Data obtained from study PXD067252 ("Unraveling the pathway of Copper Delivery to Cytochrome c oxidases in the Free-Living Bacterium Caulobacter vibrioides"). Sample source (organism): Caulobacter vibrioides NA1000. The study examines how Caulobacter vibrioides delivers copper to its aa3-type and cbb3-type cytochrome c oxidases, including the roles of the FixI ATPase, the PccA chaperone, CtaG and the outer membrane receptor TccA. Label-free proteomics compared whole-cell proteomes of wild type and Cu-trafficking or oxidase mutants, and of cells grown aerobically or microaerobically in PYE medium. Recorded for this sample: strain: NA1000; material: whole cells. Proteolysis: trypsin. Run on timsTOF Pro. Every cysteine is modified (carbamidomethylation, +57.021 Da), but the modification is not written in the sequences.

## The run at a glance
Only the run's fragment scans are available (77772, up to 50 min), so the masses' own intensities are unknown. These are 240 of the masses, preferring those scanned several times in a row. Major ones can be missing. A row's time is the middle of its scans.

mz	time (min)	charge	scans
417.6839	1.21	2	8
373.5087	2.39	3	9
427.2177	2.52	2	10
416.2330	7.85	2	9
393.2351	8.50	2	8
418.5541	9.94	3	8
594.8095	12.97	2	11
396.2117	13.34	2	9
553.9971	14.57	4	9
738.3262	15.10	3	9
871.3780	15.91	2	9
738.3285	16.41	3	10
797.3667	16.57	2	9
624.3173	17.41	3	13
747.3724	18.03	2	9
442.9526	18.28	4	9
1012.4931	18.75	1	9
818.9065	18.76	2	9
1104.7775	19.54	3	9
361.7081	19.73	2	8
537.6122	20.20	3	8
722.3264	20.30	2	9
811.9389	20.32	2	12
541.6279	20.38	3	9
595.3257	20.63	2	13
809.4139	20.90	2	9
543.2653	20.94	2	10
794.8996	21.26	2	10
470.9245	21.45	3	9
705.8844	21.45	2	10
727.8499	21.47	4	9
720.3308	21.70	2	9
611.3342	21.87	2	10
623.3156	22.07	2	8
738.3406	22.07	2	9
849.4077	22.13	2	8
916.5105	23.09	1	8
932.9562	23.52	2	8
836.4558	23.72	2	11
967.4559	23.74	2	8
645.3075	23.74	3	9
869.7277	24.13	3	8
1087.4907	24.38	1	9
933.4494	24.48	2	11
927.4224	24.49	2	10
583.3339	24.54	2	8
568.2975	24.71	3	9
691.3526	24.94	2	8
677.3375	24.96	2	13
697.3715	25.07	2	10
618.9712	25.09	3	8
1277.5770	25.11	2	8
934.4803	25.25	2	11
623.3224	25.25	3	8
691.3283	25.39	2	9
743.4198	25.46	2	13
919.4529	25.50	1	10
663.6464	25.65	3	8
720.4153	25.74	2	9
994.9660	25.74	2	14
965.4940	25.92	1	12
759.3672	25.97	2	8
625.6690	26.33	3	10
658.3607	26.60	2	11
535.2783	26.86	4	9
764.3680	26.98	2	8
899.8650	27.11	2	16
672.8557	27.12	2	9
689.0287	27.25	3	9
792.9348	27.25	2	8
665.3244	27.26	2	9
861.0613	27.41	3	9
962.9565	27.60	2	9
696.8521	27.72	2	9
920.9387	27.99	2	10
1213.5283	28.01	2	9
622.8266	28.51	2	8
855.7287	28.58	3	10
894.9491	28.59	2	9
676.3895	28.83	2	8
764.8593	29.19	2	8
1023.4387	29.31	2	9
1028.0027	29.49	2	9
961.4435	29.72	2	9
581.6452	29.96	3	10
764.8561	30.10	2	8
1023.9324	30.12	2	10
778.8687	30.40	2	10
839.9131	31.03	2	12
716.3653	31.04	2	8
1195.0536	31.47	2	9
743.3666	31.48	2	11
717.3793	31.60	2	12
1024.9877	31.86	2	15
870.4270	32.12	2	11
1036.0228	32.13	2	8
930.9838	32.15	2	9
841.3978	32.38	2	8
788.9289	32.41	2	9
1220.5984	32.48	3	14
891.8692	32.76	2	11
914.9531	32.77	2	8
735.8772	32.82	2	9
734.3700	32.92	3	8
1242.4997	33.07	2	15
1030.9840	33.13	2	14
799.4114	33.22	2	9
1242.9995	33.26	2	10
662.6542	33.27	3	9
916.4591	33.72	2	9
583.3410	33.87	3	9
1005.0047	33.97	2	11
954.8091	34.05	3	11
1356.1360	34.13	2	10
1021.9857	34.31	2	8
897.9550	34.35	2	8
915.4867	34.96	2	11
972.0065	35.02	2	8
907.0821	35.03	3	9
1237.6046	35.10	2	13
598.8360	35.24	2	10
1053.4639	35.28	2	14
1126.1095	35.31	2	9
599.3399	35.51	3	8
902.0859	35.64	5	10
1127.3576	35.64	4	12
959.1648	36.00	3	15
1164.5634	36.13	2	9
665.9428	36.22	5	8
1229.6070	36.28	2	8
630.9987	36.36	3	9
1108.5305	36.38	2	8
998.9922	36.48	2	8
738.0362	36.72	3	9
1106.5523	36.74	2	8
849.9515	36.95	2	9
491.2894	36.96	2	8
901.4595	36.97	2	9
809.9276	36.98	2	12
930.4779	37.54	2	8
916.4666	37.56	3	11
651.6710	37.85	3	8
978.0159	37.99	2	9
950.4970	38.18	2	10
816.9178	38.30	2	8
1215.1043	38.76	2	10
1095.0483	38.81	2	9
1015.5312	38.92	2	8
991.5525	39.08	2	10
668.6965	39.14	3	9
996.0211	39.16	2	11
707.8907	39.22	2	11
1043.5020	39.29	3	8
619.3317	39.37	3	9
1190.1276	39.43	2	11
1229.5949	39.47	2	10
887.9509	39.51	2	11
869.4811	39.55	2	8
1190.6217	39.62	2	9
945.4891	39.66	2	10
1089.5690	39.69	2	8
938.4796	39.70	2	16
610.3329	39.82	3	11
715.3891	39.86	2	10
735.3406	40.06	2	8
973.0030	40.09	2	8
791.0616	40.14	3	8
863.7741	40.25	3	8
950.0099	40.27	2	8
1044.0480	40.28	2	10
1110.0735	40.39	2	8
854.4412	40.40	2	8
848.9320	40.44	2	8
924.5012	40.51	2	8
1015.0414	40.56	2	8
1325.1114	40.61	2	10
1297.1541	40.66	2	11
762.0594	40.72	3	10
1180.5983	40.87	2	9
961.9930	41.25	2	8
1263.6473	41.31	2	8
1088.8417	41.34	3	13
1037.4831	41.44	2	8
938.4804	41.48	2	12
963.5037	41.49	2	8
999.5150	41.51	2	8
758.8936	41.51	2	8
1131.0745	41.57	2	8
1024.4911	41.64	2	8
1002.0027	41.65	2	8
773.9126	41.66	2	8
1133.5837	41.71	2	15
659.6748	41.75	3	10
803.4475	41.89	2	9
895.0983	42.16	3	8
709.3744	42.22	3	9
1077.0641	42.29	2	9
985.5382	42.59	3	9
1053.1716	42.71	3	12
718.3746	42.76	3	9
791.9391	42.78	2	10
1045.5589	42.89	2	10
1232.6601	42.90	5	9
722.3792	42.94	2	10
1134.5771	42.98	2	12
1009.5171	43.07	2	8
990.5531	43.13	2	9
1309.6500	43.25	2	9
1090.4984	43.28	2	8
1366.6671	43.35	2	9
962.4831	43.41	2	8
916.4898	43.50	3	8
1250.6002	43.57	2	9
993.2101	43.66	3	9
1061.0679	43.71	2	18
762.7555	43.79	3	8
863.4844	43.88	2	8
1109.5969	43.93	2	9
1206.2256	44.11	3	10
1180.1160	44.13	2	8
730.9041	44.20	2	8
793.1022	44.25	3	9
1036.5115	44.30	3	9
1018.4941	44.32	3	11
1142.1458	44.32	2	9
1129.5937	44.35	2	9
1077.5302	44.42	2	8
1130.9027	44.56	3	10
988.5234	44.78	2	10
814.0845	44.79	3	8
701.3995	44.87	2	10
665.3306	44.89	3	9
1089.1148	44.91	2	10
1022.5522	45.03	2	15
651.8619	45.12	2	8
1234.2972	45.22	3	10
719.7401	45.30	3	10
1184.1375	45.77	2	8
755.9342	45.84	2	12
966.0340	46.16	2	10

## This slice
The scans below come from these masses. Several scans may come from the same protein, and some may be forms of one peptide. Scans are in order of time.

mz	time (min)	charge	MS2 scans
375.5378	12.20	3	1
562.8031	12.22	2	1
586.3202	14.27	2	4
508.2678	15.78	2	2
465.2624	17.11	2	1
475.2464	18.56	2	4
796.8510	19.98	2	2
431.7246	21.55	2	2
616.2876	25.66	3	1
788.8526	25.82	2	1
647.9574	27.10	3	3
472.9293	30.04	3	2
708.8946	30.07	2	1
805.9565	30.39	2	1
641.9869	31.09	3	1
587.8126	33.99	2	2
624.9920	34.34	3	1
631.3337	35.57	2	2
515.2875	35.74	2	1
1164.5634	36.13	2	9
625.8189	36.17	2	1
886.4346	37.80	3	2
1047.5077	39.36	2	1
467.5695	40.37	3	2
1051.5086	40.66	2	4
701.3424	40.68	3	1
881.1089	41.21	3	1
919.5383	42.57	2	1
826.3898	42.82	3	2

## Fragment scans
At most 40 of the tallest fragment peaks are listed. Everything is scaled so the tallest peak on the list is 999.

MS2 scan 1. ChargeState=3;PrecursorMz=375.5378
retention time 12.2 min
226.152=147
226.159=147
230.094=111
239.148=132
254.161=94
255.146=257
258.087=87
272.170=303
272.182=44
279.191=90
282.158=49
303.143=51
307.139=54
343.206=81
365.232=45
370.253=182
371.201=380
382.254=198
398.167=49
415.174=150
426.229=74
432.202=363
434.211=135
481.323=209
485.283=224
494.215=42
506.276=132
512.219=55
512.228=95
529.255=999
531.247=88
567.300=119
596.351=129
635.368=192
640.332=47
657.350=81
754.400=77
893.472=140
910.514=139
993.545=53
Fragment assignments:
272.170 y2 +PR
432.202 y3 +C
529.255 y4 +P
657.350 y5 +K
754.400 y6 +P
910.514 y7 +R
371.201 b3 +DVR
596.351 b5 +PK
254.161 y2-H2O
255.146 y2-NH3
415.174 y3-NH3
512.228 y4-NH3
640.332 y5-NH3
893.472 y7-NH3
343.206 a3
226.152 internal-PK
382.254 internal-RPK
481.323 internal-VRPK
Top hit: DVRPKPCPR
ID confidence: firm, 99%
From: Stalk cross-band protein StpB (stpB, A0A0H3CAY8)

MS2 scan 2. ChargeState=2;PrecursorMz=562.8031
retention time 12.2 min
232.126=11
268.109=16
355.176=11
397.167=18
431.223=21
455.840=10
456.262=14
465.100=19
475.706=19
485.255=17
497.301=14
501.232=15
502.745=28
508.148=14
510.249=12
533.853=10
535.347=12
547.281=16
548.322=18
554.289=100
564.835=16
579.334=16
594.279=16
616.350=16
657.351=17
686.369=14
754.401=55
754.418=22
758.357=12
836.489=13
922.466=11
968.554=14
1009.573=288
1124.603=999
Fragment assignments:
657.351 y5
754.401 y6 +P
1009.573 y8 +VR
579.334 b5-NH3
554.289 parent-NH3 2+
1124.603 parent
Top hit: DVRPKPCPR
ID confidence: good, 90%
From: Stalk cross-band protein StpB (stpB, A0A0H3CAY8)

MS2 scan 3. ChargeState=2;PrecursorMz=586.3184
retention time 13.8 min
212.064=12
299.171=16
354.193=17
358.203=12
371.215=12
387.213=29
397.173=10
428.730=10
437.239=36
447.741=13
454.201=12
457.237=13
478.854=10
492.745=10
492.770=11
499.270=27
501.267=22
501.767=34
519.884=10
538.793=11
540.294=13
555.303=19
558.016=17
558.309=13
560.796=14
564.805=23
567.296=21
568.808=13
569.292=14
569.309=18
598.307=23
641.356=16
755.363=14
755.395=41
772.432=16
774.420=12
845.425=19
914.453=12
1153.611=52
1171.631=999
Fragment assignments:
358.203 y8 2+
772.432 y9 +G
437.239 y10 2+ +T
501.267 y12 2+ +AG
299.171 b4
457.237 b6 +TG
499.270 b13 2+
371.215 y3-NH3
641.356 y7-NH3
755.395 y9-NH3
428.730 y10-NH3 2+
492.745 y12-NH3 2+
567.296 b8-H2O
1171.631 parent
Top hit: GLAGTGGAAGAGRR
ID confidence: good, 90%
From: Serine-pyruvate aminotransferase (CCNA_02687, A0A0H3CB84)

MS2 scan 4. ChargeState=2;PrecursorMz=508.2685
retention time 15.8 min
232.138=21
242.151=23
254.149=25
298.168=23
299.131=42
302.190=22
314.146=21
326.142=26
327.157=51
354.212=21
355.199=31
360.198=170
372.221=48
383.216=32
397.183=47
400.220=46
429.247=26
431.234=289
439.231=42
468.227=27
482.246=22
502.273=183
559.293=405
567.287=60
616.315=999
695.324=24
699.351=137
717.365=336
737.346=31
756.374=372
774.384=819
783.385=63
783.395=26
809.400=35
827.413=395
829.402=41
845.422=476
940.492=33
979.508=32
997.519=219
Fragment assignments:
232.138 y2 +GR
360.198 y4 +GA
431.234 y5 +A
502.273 y6 +A
559.293 y7 +G
616.315 y8 +G
717.365 y9 +T
774.384 y10 +G
845.422 y11 +A
242.151 b3 +GLA
400.220 b5 +GT
699.351 y9-H2O
756.374 y10-H2O
827.413 y11-H2O
940.492 y12-H2O
439.231 b6-H2O
567.287 b8-H2O
372.221 a5
Top hit: GLAGTGGAAGAGR
ID confidence: firm, 99%
From: Serine-pyruvate aminotransferase (CCNA_02687, A0A0H3CB84)

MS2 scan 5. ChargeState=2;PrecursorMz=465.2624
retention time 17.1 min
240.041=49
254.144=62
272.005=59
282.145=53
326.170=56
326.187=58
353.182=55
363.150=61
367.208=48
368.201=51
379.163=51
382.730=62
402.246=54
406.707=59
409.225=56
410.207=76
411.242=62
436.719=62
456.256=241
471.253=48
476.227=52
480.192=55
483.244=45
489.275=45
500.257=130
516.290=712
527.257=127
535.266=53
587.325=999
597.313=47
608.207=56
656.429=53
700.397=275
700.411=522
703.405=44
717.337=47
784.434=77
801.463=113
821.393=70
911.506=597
Fragment assignments:
402.246 y3 +QVR
516.290 y4 +N
587.325 y5 +A
700.411 y6 +L
801.463 y7 +T
784.434 y7-NH3
326.170 b3-NH3
456.256 parent-H2O 2+
Top hit: QTLANQVR
ID confidence: firm, 99%
From: DNA mismatch repair protein MutS (mutS, Q9AC54)

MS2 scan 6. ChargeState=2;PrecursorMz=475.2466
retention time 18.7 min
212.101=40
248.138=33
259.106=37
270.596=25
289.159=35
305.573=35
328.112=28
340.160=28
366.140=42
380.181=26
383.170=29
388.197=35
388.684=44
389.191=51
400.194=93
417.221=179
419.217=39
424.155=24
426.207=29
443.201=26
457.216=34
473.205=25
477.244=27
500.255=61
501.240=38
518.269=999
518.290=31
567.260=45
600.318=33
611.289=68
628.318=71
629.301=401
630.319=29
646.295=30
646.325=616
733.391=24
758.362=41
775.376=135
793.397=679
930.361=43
Fragment assignments:
289.159 y2 +NR
417.221 y3 +Q
518.269 y4 +T
646.325 y5 +Q
793.397 y6 +F
775.376 b7
400.194 y3-NH3
500.255 y4-H2O
501.240 y4-NH3
628.318 y5-H2O
629.301 y5-NH3
388.197 y6-H2O 2+
Top hit: GVFQTQNR
ID confidence: firm, 99%
From: Serine-pyruvate aminotransferase (CCNA_02687, A0A0H3CB84)

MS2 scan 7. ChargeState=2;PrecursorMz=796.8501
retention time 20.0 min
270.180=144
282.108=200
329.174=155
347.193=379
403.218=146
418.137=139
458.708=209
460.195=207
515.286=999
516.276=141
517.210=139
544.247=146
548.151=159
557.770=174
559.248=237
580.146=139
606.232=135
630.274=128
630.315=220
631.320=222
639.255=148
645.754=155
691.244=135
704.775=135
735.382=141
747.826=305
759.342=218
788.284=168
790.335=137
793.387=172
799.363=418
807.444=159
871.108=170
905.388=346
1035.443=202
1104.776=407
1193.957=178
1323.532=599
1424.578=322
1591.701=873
Fragment assignments:
347.193 y3 +EAK
515.286 y5 +PA
630.315 y6 +D
759.342 y7 +E
1323.532 y11
270.180 b3 +VAV
559.248 b5 +CE
418.137 internal-CEQ
517.210 internal-VCEQ
Top hit: VAVCEQM[+15.9949]EDPAEAK
ID confidence: good, 90%
From: DNA mismatch repair protein MutS (mutS, Q9AC54)

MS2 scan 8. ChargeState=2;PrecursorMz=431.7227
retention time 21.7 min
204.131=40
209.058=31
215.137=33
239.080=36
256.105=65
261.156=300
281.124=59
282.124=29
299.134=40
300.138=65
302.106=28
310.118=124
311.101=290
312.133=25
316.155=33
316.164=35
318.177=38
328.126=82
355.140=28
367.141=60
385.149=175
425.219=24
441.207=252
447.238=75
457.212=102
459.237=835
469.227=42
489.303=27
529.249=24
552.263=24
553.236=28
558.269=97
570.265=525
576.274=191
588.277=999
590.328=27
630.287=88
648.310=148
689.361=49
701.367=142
Fragment assignments: none
Top hit: no peptide assigned

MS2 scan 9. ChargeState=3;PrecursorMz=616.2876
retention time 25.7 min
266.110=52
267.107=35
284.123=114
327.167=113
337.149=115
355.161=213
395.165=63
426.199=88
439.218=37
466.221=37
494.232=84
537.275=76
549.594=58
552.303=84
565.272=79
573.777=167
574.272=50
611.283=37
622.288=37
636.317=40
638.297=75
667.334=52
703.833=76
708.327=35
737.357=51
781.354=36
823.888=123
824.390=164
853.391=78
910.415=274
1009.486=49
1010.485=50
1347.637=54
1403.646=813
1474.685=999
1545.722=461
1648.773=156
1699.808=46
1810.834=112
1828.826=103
Fragment assignments: none
Top hit: none found

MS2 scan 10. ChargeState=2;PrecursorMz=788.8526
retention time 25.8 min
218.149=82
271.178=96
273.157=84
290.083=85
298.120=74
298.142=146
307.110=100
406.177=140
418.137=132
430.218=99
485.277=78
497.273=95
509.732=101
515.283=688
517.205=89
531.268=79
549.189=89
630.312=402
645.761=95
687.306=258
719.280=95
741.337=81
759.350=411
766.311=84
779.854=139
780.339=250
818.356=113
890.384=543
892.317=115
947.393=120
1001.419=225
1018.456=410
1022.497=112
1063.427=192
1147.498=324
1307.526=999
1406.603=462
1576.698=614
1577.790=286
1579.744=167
Against scan 7, the neutral mass is about 15.99 Da lighter. Recurring here: that scan's y5, y6 and y7. Moved by the same mass: scan 7's y11 to 1307.526.
Fragment assignments:
218.149 y2 +AK
515.283 y5 +PAE
630.312 y6 +D
759.350 y7 +E
890.384 y8 +M
1018.456 y9 +Q
509.732 y9 2+
1147.498 y10 +E
1307.526 y11 +C
1406.603 y12 +V
430.218 b4
687.306 b6 +EQ
818.356 b7 +M
947.393 b8 +E
497.273 y5-H2O
741.337 y7-H2O
1001.419 y9-NH3
645.761 y11-NH3 2+
779.854 parent-H2O 2+
780.339 parent-NH3 2+
1576.698 parent
290.083 internal-CE
298.142 internal-PAE
418.137 internal-CEQ
517.205 internal-VCEQ
Top hit: VAVCEQMEDPAEAK
ID confidence: firm, 99%
From: DNA mismatch repair protein MutS (mutS, Q9AC54)

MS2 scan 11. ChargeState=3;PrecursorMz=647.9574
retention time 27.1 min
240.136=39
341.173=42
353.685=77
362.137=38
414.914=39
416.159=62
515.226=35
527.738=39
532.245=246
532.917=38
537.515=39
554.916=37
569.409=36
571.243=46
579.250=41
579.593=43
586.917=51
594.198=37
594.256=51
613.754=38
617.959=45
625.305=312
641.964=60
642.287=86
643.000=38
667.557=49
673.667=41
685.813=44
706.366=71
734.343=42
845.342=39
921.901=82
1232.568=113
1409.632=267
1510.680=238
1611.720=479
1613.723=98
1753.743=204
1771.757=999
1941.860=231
Fragment assignments:
706.366 y5
353.685 y5 2+
625.305 y10 2+
1409.632 y11 +C
1510.680 y12 +T
1611.720 y13 +T
1771.757 y14 +C
921.901 y15 2+ +A
1232.568 y10-NH3
1753.743 y14-H2O
515.226 b5-H2O
642.287 parent-NH3 3+
1941.860 parent
Top hit: VACTTCPVTMDYRPDR
ID confidence: good, 90%
From: Peptidase inhibitor, I78 family (CCNA_01765, A0A0H3CA92)

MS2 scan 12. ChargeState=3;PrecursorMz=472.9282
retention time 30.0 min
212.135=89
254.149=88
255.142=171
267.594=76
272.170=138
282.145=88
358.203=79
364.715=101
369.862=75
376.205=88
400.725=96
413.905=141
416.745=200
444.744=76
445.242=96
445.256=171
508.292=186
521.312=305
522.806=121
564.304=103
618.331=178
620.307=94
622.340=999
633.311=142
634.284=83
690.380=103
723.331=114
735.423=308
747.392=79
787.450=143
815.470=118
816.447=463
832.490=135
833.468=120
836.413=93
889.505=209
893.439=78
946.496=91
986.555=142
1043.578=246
Fragment assignments:
272.170 y2 +PR
508.292 y4 +VH
622.340 y5 +N
735.423 y6 +I
832.490 y7 +P
416.745 y7 2+
889.505 y8 +G
445.256 y8 2+
986.555 y9 +P
1043.578 y10 +G
255.142 y2-NH3
521.312 b6-CH4SO
564.304 b11-H2O 2+
Top hit: LLM[+15.9949]GPGPINVHPR
ID confidence: good, 90%
From: Serine-pyruvate aminotransferase (CCNA_02687, A0A0H3CB84)

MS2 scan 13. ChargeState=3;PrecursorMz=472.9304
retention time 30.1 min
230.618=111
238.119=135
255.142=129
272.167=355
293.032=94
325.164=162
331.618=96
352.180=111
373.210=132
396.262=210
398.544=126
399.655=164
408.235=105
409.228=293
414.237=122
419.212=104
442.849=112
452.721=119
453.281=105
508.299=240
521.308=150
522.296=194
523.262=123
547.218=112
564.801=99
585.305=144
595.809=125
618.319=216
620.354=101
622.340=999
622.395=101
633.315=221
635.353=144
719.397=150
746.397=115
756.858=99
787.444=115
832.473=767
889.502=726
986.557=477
Same precursor as scan 12 and at about the same time. The peaks in common include scan 12's y2, y4, y5, y7, y8 and y9.
Fragment assignments:
272.167 y2 +PR
409.228 y3 +H
508.299 y4 +V
622.340 y5 +N
832.473 y7 +PI
889.502 y8 +G
986.557 y9 +P
522.296 y10 2+ +G
595.809 y11 2+ +M[+15.9949]
585.305 b6
255.142 y2-NH3
408.235 y7-NH3 2+
521.308 b6-CH4SO
564.801 b11-NH3 2+
Top hit: LLM[+15.9949]GPGPINVHPR
ID confidence: firm, 99%
From: Serine-pyruvate aminotransferase (CCNA_02687, A0A0H3CB84)

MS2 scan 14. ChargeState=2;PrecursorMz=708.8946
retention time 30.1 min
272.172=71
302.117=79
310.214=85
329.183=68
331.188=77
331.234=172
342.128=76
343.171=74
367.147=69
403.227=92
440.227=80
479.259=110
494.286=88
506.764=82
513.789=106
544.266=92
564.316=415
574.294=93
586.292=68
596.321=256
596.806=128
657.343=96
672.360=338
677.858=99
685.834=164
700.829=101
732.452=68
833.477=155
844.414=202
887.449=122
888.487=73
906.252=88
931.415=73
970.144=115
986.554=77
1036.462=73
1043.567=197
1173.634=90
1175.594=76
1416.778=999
The same neutral mass as scan 12, at another charge and at about the same time. Shared peaks include that scan's y2, y9 and y10.
Fragment assignments:
272.172 y2 +PR
986.554 y9
1043.567 y10 +G
310.214 b3-CH4SO
1416.778 parent
Top hit: LLM[+15.9949]GPGPINVHPR
ID confidence: good, 90%
From: Serine-pyruvate aminotransferase (CCNA_02687, A0A0H3CB84)

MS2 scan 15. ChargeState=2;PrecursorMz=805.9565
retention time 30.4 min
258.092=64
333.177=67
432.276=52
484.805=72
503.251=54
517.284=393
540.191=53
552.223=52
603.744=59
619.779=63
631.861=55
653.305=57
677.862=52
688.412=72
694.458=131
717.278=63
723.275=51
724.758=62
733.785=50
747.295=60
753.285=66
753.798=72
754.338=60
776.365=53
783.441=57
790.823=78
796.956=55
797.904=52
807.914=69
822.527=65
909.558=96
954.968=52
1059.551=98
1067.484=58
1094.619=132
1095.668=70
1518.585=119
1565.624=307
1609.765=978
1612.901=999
Fragment assignments:
517.284 y4
694.458 b6
822.527 b8 +AG
909.558 b9 +S
796.956 parent-H2O 2+
Top hit: TRPILIAGSGQPCIK
ID confidence: good, 90%
From: Stalk cross-band protein StpB (stpB, A0A0H3CAY8)

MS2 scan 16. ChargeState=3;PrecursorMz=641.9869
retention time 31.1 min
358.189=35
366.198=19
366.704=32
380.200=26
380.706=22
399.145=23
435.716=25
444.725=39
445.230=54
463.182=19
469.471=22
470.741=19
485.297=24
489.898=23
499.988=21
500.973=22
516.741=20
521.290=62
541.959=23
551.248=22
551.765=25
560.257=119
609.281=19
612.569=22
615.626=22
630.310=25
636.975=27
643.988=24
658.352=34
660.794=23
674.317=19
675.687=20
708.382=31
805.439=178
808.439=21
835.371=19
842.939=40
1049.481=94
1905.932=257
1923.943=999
Fragment assignments:
708.382 y6
805.439 y7 +P
521.290 b4
658.352 b5 +H
380.200 b6 2+ +T
444.725 b7 2+ +E
560.257 b9 2+ +CA
674.317 b11 2+ +PM
435.716 b7-H2O 2+
551.248 b9-H2O 2+
1923.943 parent
Top hit: RLNHHTECAPMLFAAR
ID confidence: good, 90%
From: Serine-pyruvate aminotransferase (CCNA_02687, A0A0H3CB84)

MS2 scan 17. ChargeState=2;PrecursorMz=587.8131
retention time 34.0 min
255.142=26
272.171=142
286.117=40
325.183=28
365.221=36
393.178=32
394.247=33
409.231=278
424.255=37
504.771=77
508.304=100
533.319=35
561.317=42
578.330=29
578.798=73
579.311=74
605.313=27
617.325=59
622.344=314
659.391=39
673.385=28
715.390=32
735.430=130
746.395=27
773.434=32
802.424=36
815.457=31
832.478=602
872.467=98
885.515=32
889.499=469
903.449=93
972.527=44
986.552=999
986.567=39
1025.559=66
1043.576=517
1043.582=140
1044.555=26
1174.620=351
Relative to scan 12, the neutral mass is about 242.15 Da lighter. Recurring here: scan 12's y2, y4, y5, y6, y7, y8, y9 and y10.
Fragment assignments:
272.171 y2 +PR
409.231 y3 +H
508.304 y4 +V
622.344 y5 +N
735.430 y6 +I
832.478 y7 +P
889.499 y8 +G
986.552 y9 +P
1043.576 y10 +G
286.117 b3 +MGP
903.449 b9
255.142 y2-NH3
605.313 y5-NH3
815.457 y7-NH3
872.467 y8-NH3
578.798 parent-H2O 2+
1174.620 parent
365.221 internal-PGPI
424.255 internal-PINV
561.317 internal-PINVH
578.330 internal-PGPINV
Top hit: MGPGPINVHPR
ID confidence: firm, 99%
From: Serine-pyruvate aminotransferase (CCNA_02687, A0A0H3CB84)

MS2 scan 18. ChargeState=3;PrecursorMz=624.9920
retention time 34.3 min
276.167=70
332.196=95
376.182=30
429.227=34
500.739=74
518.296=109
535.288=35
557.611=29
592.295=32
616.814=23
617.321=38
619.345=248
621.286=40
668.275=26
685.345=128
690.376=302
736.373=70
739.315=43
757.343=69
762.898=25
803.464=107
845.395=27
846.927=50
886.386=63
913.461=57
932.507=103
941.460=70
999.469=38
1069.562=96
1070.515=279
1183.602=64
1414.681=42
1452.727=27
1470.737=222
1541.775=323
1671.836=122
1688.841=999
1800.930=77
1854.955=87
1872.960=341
Fragment assignments:
276.167 y2 +TR
518.296 y4 +LE
619.345 y5 +T
690.376 y6 +A
803.464 y7 +L
932.507 y8 +E
1069.562 y9 +H
535.288 y9 2+
616.814 y10 2+ +Y
685.345 y11 2+ +H
1470.737 y12 +T
1541.775 y13 +A
1688.841 y14 +F
332.196 b3 +ALF
941.460 b8
1070.515 b9 +E
1183.602 b10 +L
592.295 b10 2+
1452.727 y12-H2O
1671.836 y14-NH3
1872.960 parent
Top hit: ALFATHYHELATLETR
ID confidence: firm, 99%
From: DNA mismatch repair protein MutS (mutS, Q9AC54)

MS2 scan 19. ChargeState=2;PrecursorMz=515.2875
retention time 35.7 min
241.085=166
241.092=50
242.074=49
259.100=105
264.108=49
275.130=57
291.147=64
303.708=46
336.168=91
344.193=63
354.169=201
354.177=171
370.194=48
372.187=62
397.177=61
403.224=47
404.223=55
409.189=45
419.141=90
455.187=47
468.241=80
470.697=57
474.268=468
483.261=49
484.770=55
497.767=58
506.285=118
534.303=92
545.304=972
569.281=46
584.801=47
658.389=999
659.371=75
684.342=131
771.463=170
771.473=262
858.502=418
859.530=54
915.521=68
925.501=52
Fragment assignments:
403.224 y3 +IDR
474.268 y4 +A
545.304 y5 +A
658.389 y6 +L
771.473 y7 +L
858.502 y8 +S
915.521 y9 +G
259.100 b3 +NGS
372.187 b4 +L
241.092 b3-H2O
242.074 b3-NH3
354.177 b4-H2O
468.241 b5-NH3
344.193 a4
506.285 parent-H2O 2+
Top hit: NGSLLAAIDR
ID confidence: firm, 99%
From: DNA mismatch repair protein MutS (mutS, Q9AC54)

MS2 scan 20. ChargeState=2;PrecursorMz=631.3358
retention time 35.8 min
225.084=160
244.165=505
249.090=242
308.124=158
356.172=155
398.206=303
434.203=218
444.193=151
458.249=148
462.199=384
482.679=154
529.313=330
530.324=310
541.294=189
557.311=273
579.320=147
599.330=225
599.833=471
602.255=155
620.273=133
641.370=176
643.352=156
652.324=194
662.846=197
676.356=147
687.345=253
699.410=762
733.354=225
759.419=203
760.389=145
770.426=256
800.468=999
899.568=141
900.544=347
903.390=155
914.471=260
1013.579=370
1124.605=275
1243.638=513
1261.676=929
Fragment assignments:
244.165 y2 +PK
529.313 y4 +WV
699.410 y6 +GI
800.468 y7 +T
1013.579 y9 +NV
249.090 b2 +M[+15.9949]T
462.199 b4 +NV
620.273 b6 +TG
733.354 b7 +I
398.206 b4-CH4SO
444.193 b4-H2O
602.255 b6-H2O
434.203 a4
599.330 parent-CH4SO 2+
Top hit: M[+15.9949]TNVTGIWVPK
ID confidence: firm, 99%
From: Serine-pyruvate aminotransferase (CCNA_02687, A0A0H3CB84)

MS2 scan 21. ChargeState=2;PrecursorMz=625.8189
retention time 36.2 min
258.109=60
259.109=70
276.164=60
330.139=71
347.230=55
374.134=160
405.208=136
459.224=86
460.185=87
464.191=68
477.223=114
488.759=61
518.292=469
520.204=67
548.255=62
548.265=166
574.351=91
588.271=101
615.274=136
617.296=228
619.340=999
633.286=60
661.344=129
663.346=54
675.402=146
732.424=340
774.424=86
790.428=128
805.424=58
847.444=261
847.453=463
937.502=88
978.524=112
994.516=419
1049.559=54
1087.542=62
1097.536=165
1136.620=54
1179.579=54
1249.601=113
Fragment assignments:
477.223 y4
548.265 y5 +A
661.344 y6 +I
978.524 y9 +GFI
1049.559 y10 +A
330.139 b4
774.424 b8
460.185 b5-NH3
617.296 parent-NH3 2+
Top hit: NSAGFIIAGMNR
ID confidence: firm, 99%
From: Stalk cross-band protein StpB (stpB, A0A0H3CAY8)
Likely co-fragmented peptide: GAEFDITIETR/2 at m/z 626.32, with b3 258.109, y3 405.208, y4 518.292, b5 520.204, y5 619.340, b6 633.286, y6 732.424, y7 847.453, y8 994.516

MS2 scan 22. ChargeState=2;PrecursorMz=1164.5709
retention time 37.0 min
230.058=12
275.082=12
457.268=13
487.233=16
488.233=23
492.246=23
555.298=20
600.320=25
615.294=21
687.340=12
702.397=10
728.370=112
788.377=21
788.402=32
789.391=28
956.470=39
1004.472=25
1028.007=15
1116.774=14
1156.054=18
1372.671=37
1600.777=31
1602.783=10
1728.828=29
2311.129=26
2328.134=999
Fragment assignments:
492.246 y4
788.377 y7 +PQA
1004.472 y9 +SE
1372.671 y13
1600.777 y15 +PM
1728.828 y16 +Q
1028.007 y20 2+
600.320 b6
728.370 b7 +Q
956.470 b9 +PM
1156.054 parent-NH3 2+
2328.134 parent
275.082 internal-CGG
Top hit: ICGGLVQPMPSALSEPQASETR
ID confidence: good, 90%
From: DNA mismatch repair protein MutS (mutS, Q9AC54)

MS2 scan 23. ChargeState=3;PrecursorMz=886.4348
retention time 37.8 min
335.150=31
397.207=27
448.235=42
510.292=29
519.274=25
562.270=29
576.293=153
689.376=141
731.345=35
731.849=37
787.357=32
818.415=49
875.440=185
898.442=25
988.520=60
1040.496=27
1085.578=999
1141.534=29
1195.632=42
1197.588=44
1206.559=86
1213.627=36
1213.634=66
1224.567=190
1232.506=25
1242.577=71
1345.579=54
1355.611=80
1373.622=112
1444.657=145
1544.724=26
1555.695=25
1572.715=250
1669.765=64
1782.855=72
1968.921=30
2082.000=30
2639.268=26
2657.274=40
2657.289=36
Fragment assignments:
335.150 y2 +CR
448.235 y3 +I
519.274 y4 +A
576.293 y5 +G
689.376 y6 +I
818.415 y7 +E
875.440 y8 +G
988.520 y9 +L
1085.578 y10 +P
1213.634 y11 +Q
1141.534 b11
1242.577 b12 +T
1373.622 b13 +M
1444.657 b14 +A
1572.715 b15 +Q
1669.765 b16 +P
1782.855 b17 +L
1968.921 b19 +GE
2082.000 b20 +I
1195.632 y11-H2O
562.270 b11-H2O 2+
1224.567 b12-H2O
1355.611 b13-H2O
1555.695 b15-NH3
1544.724 a15
2657.289 parent
397.207 internal-PLGE
510.292 internal-PLGEI
Top hit: LVACVHGDTSTTMAQPLGEIGAICR
ID confidence: firm, 99%
From: Serine-pyruvate aminotransferase (CCNA_02687, A0A0H3CB84)

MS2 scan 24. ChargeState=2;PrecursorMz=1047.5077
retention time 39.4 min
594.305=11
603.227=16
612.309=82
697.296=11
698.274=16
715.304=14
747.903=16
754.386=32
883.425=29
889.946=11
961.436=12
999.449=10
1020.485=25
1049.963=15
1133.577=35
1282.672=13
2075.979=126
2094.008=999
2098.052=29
Fragment assignments:
612.309 y6
754.386 y8 +AA
883.425 y9 +E
1020.485 y10 +H
1133.577 y11 +L
889.946 y17 2+
715.304 b6
961.436 b8 +VF
594.305 y6-H2O
697.296 b6-H2O
698.274 b6-NH3
2094.008 parent
Top hit: EWNGDLVFLHEAAPGPADR
ID confidence: good, 90%
From: DNA mismatch repair protein MutS (mutS, Q9AC54)

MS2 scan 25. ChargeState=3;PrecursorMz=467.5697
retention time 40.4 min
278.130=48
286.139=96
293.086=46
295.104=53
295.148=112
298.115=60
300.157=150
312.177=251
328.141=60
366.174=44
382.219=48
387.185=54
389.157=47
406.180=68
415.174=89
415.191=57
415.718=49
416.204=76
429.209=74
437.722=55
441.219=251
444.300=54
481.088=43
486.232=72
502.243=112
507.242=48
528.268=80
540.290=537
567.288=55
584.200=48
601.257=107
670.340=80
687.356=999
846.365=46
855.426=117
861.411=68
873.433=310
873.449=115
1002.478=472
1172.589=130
Fragment assignments:
312.177 y2 +HR
441.219 y3 +E
540.290 y4 +V
687.356 y5 +F
873.433 y6 +W
1002.478 y7 +E
1172.589 y9 +AV
300.157 b3 +LDA
528.268 b5 +VE
861.411 b7 +WF
295.148 y2-NH3
670.340 y5-NH3
855.426 y6-H2O
286.139 internal-DAV
366.174 internal-VEH
486.232 internal-AVEW
Top hit: LDAVEWFVEHR
ID confidence: firm, 99%
From: DNA mismatch repair protein MutS (mutS, Q9AC54)

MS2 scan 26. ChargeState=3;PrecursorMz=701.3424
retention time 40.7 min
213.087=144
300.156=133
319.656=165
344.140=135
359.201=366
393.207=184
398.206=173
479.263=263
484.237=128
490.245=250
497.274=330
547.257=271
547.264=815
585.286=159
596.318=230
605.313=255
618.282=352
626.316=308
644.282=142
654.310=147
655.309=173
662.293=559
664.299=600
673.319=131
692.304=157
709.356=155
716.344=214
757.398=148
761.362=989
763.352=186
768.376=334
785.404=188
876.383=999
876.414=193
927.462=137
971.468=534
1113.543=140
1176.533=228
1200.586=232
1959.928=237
Fragment assignments:
359.201 y3 +SPR
490.245 y4 +M
547.264 y5 +G
662.293 y6 +D
761.362 y7 +V
876.383 y8 +D
1959.928 y19
398.206 b5
497.274 b6 +V
626.316 b7 +E
927.462 b10 +TSL
1113.543 b12 +AD
644.282 y6-H2O
971.468 y9-H2O
479.263 b6-H2O
709.356 b8-H2O
300.156 internal-AVE
484.237 internal-PSAVE
585.286 internal-PSAVET
Top hit: AAPSAVETSLADLDVDGMSPR
ID confidence: firm, 99%
From: DNA mismatch repair protein MutS (mutS, Q9AC54)

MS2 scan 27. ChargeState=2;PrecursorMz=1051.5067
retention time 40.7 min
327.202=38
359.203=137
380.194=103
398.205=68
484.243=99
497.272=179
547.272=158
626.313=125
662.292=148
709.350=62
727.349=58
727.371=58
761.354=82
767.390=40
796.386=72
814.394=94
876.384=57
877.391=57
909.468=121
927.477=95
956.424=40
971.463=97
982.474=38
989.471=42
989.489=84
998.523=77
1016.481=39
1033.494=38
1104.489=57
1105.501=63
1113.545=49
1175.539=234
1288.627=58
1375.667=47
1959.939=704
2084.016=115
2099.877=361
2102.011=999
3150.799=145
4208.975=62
Same neutral mass as scan 26, at another charge and at about the same time. Recurring here: scan 26's b10, b12, y3, y5, y6, y7, y8 and y19.
Fragment assignments:
359.203 y3 +SPR
547.272 y5 +GM
662.292 y6 +D
761.354 y7 +V
876.384 y8 +D
989.471 y9 +L
1104.489 y10 +D
1175.539 y11 +A
1288.627 y12 +L
1375.667 y13 +S
1959.939 y19
398.205 b5
497.272 b6 +V
626.313 b7 +E
727.371 b8 +T
814.394 b9 +S
927.477 b10 +L
998.523 b11 +A
1113.545 b12 +D
971.463 y9-H2O
380.194 b5-H2O
709.350 b8-H2O
796.386 b9-H2O
909.468 b10-H2O
2102.011 parent
484.243 internal-PSAVE
877.391 y8 M+1
1105.501 y10 M+1
Top hit: AAPSAVETSLADLDVDGMSPR
ID confidence: firm, 99%
From: DNA mismatch repair protein MutS (mutS, Q9AC54)

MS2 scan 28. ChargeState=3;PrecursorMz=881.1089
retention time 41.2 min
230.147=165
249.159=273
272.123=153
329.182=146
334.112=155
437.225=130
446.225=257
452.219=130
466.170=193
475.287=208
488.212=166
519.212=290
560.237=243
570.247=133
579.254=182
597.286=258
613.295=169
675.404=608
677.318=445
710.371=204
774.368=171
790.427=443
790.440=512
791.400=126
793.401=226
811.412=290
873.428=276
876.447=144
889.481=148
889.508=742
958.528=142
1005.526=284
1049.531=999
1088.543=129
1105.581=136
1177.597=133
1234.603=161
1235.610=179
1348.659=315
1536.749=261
Fragment assignments:
475.287 y4
675.404 y6 +SL
790.427 y7 +D
889.508 y8 +V
1049.531 y9 +C
1177.597 y11 +GA
1234.603 y12 +G
1348.659 y13 +N
1536.749 y15 +ST
677.318 b6
1105.581 b10
230.147 y2-H2O
560.237 b5-H2O
873.428 b8-H2O
249.159 a2
272.123 internal-GDV
329.182 internal-NIT
1235.610 y12 M+1
Top hit: LYEGDVLTLTSTNGGACVDSLNITK
ID confidence: good, 90%
From: Stalk cross-band protein StpB (stpB, A0A0H3CAY8)

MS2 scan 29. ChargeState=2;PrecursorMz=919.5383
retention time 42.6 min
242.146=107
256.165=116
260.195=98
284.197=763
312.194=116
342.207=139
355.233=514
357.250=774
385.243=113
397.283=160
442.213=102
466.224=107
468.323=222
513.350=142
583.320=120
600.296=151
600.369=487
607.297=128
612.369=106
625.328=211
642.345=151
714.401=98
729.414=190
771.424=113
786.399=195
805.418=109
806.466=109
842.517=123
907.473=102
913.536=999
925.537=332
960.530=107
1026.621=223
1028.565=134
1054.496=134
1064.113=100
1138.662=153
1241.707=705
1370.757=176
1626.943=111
Fragment assignments:
260.195 y2 +LK
357.250 y3 +P
600.369 y6 +SGV
729.414 y7 +E
913.536 y9 +AL
1026.621 y10 +L
1241.707 y12 +SQ
1370.757 y13 +E
284.197 b3 +VIA
355.233 b4 +A
468.323 b5 +L
925.537 b9
256.165 internal-IAA
Top hit: VIAALESQLALESGVPLK
ID confidence: firm, 99%
From: DNA mismatch repair protein MutS (mutS, Q9AC54)

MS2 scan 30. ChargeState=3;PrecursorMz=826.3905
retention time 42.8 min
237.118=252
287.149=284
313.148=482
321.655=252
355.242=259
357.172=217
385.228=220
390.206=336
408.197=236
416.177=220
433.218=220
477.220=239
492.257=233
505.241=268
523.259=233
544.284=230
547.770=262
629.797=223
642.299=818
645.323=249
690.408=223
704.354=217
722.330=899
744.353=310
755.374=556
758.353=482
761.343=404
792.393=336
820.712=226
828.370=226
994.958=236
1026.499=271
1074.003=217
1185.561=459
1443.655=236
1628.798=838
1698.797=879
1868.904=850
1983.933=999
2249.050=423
Fragment assignments:
390.206 y3 +TNR
505.241 y4 +D
642.299 y5 +H
321.655 y5 2+
755.374 y6 +L
1026.499 y9 +AEA
1443.655 y12 +WAC
722.330 y12 2+
1698.797 y15 +AIA
1868.904 y17 +GL
1983.933 y18 +D
1074.003 y19 2+ +Y
313.148 b4-H2O
761.343 b8-H2O
820.712 parent-NH3 3+
Top hit: GTATYDGLAIAWACAEALHDTNR
ID confidence: good, 90%
From: DNA mismatch repair protein MutS (mutS, Q9AC54)

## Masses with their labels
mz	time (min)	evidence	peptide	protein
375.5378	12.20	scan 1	DVRPKPCPR	stpB
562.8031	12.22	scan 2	DVRPKPCPR	stpB
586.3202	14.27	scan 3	GLAGTGGAAGAGRR	Serine-pyruvate aminotransferase (A0A0H3CB84)
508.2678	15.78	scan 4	GLAGTGGAAGAGR	Serine-pyruvate aminotransferase (A0A0H3CB84)
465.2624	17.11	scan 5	QTLANQVR	mutS
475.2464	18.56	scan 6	GVFQTQNR	Serine-pyruvate aminotransferase (A0A0H3CB84)
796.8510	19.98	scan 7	VAVCEQM[+15.9949]EDPAEAK	mutS
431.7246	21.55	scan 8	unassigned	-
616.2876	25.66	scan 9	unassigned	-
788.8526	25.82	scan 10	VAVCEQMEDPAEAK	mutS
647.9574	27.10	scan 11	VACTTCPVTMDYRPDR	Peptidase inhibitor, I78 family (A0A0H3CA92)
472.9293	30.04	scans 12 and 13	LLM[+15.9949]GPGPINVHPR	Serine-pyruvate aminotransferase (A0A0H3CB84)
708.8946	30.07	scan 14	LLM[+15.9949]GPGPINVHPR	Serine-pyruvate aminotransferase (A0A0H3CB84)
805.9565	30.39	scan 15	TRPILIAGSGQPCIK	stpB
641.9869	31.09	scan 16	RLNHHTECAPMLFAAR	Serine-pyruvate aminotransferase (A0A0H3CB84)
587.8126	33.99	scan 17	MGPGPINVHPR	Serine-pyruvate aminotransferase (A0A0H3CB84)
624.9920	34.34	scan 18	ALFATHYHELATLETR	mutS
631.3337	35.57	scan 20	M[+15.9949]TNVTGIWVPK	Serine-pyruvate aminotransferase (A0A0H3CB84)
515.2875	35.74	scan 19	NGSLLAAIDR	mutS
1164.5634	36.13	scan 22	ICGGLVQPMPSALSEPQASETR	mutS
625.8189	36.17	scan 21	NSAGFIIAGMNR	stpB
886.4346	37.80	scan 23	LVACVHGDTSTTMAQPLGEIGAICR	Serine-pyruvate aminotransferase (A0A0H3CB84)
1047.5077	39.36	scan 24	EWNGDLVFLHEAAPGPADR	mutS
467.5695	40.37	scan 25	LDAVEWFVEHR	mutS
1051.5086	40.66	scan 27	AAPSAVETSLADLDVDGMSPR	mutS
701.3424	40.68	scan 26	AAPSAVETSLADLDVDGMSPR	mutS
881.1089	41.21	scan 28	LYEGDVLTLTSTNGGACVDSLNITK	stpB
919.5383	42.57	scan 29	VIAALESQLALESGVPLK	mutS
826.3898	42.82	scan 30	GTATYDGLAIAWACAEALHDTNR	mutS

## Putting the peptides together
- Scans 1, 2, 15, 21 and 28: 4 peptides of Stalk cross-band protein StpB (stpB, A0A0H3CAY8). These scans cover residues 59-67, 109-133, 147-161 and 282-293 of its 474 residues.
- Scans 3, 4, 6, 12, 13, 14, 16, 17, 20 and 23: 8 peptides of Serine-pyruvate aminotransferase (CCNA_02687, A0A0H3CB84). These scans cover residues 33-45, 75-82, 159-183, 248-261, 280-295 and 339-349 of its 426 residues.
- Scans 5, 7, 10, 18, 19, 22, 24, 25, 26, 27, 29 and 30: 10 peptides of DNA mismatch repair protein MutS (mutS, Q9AC54). These scans cover residues 98-111, 208-229, 304-313, 341-351, 476-493, 527-534, 739-761, 764-779, 792-810 and 868-888 of its 903 residues.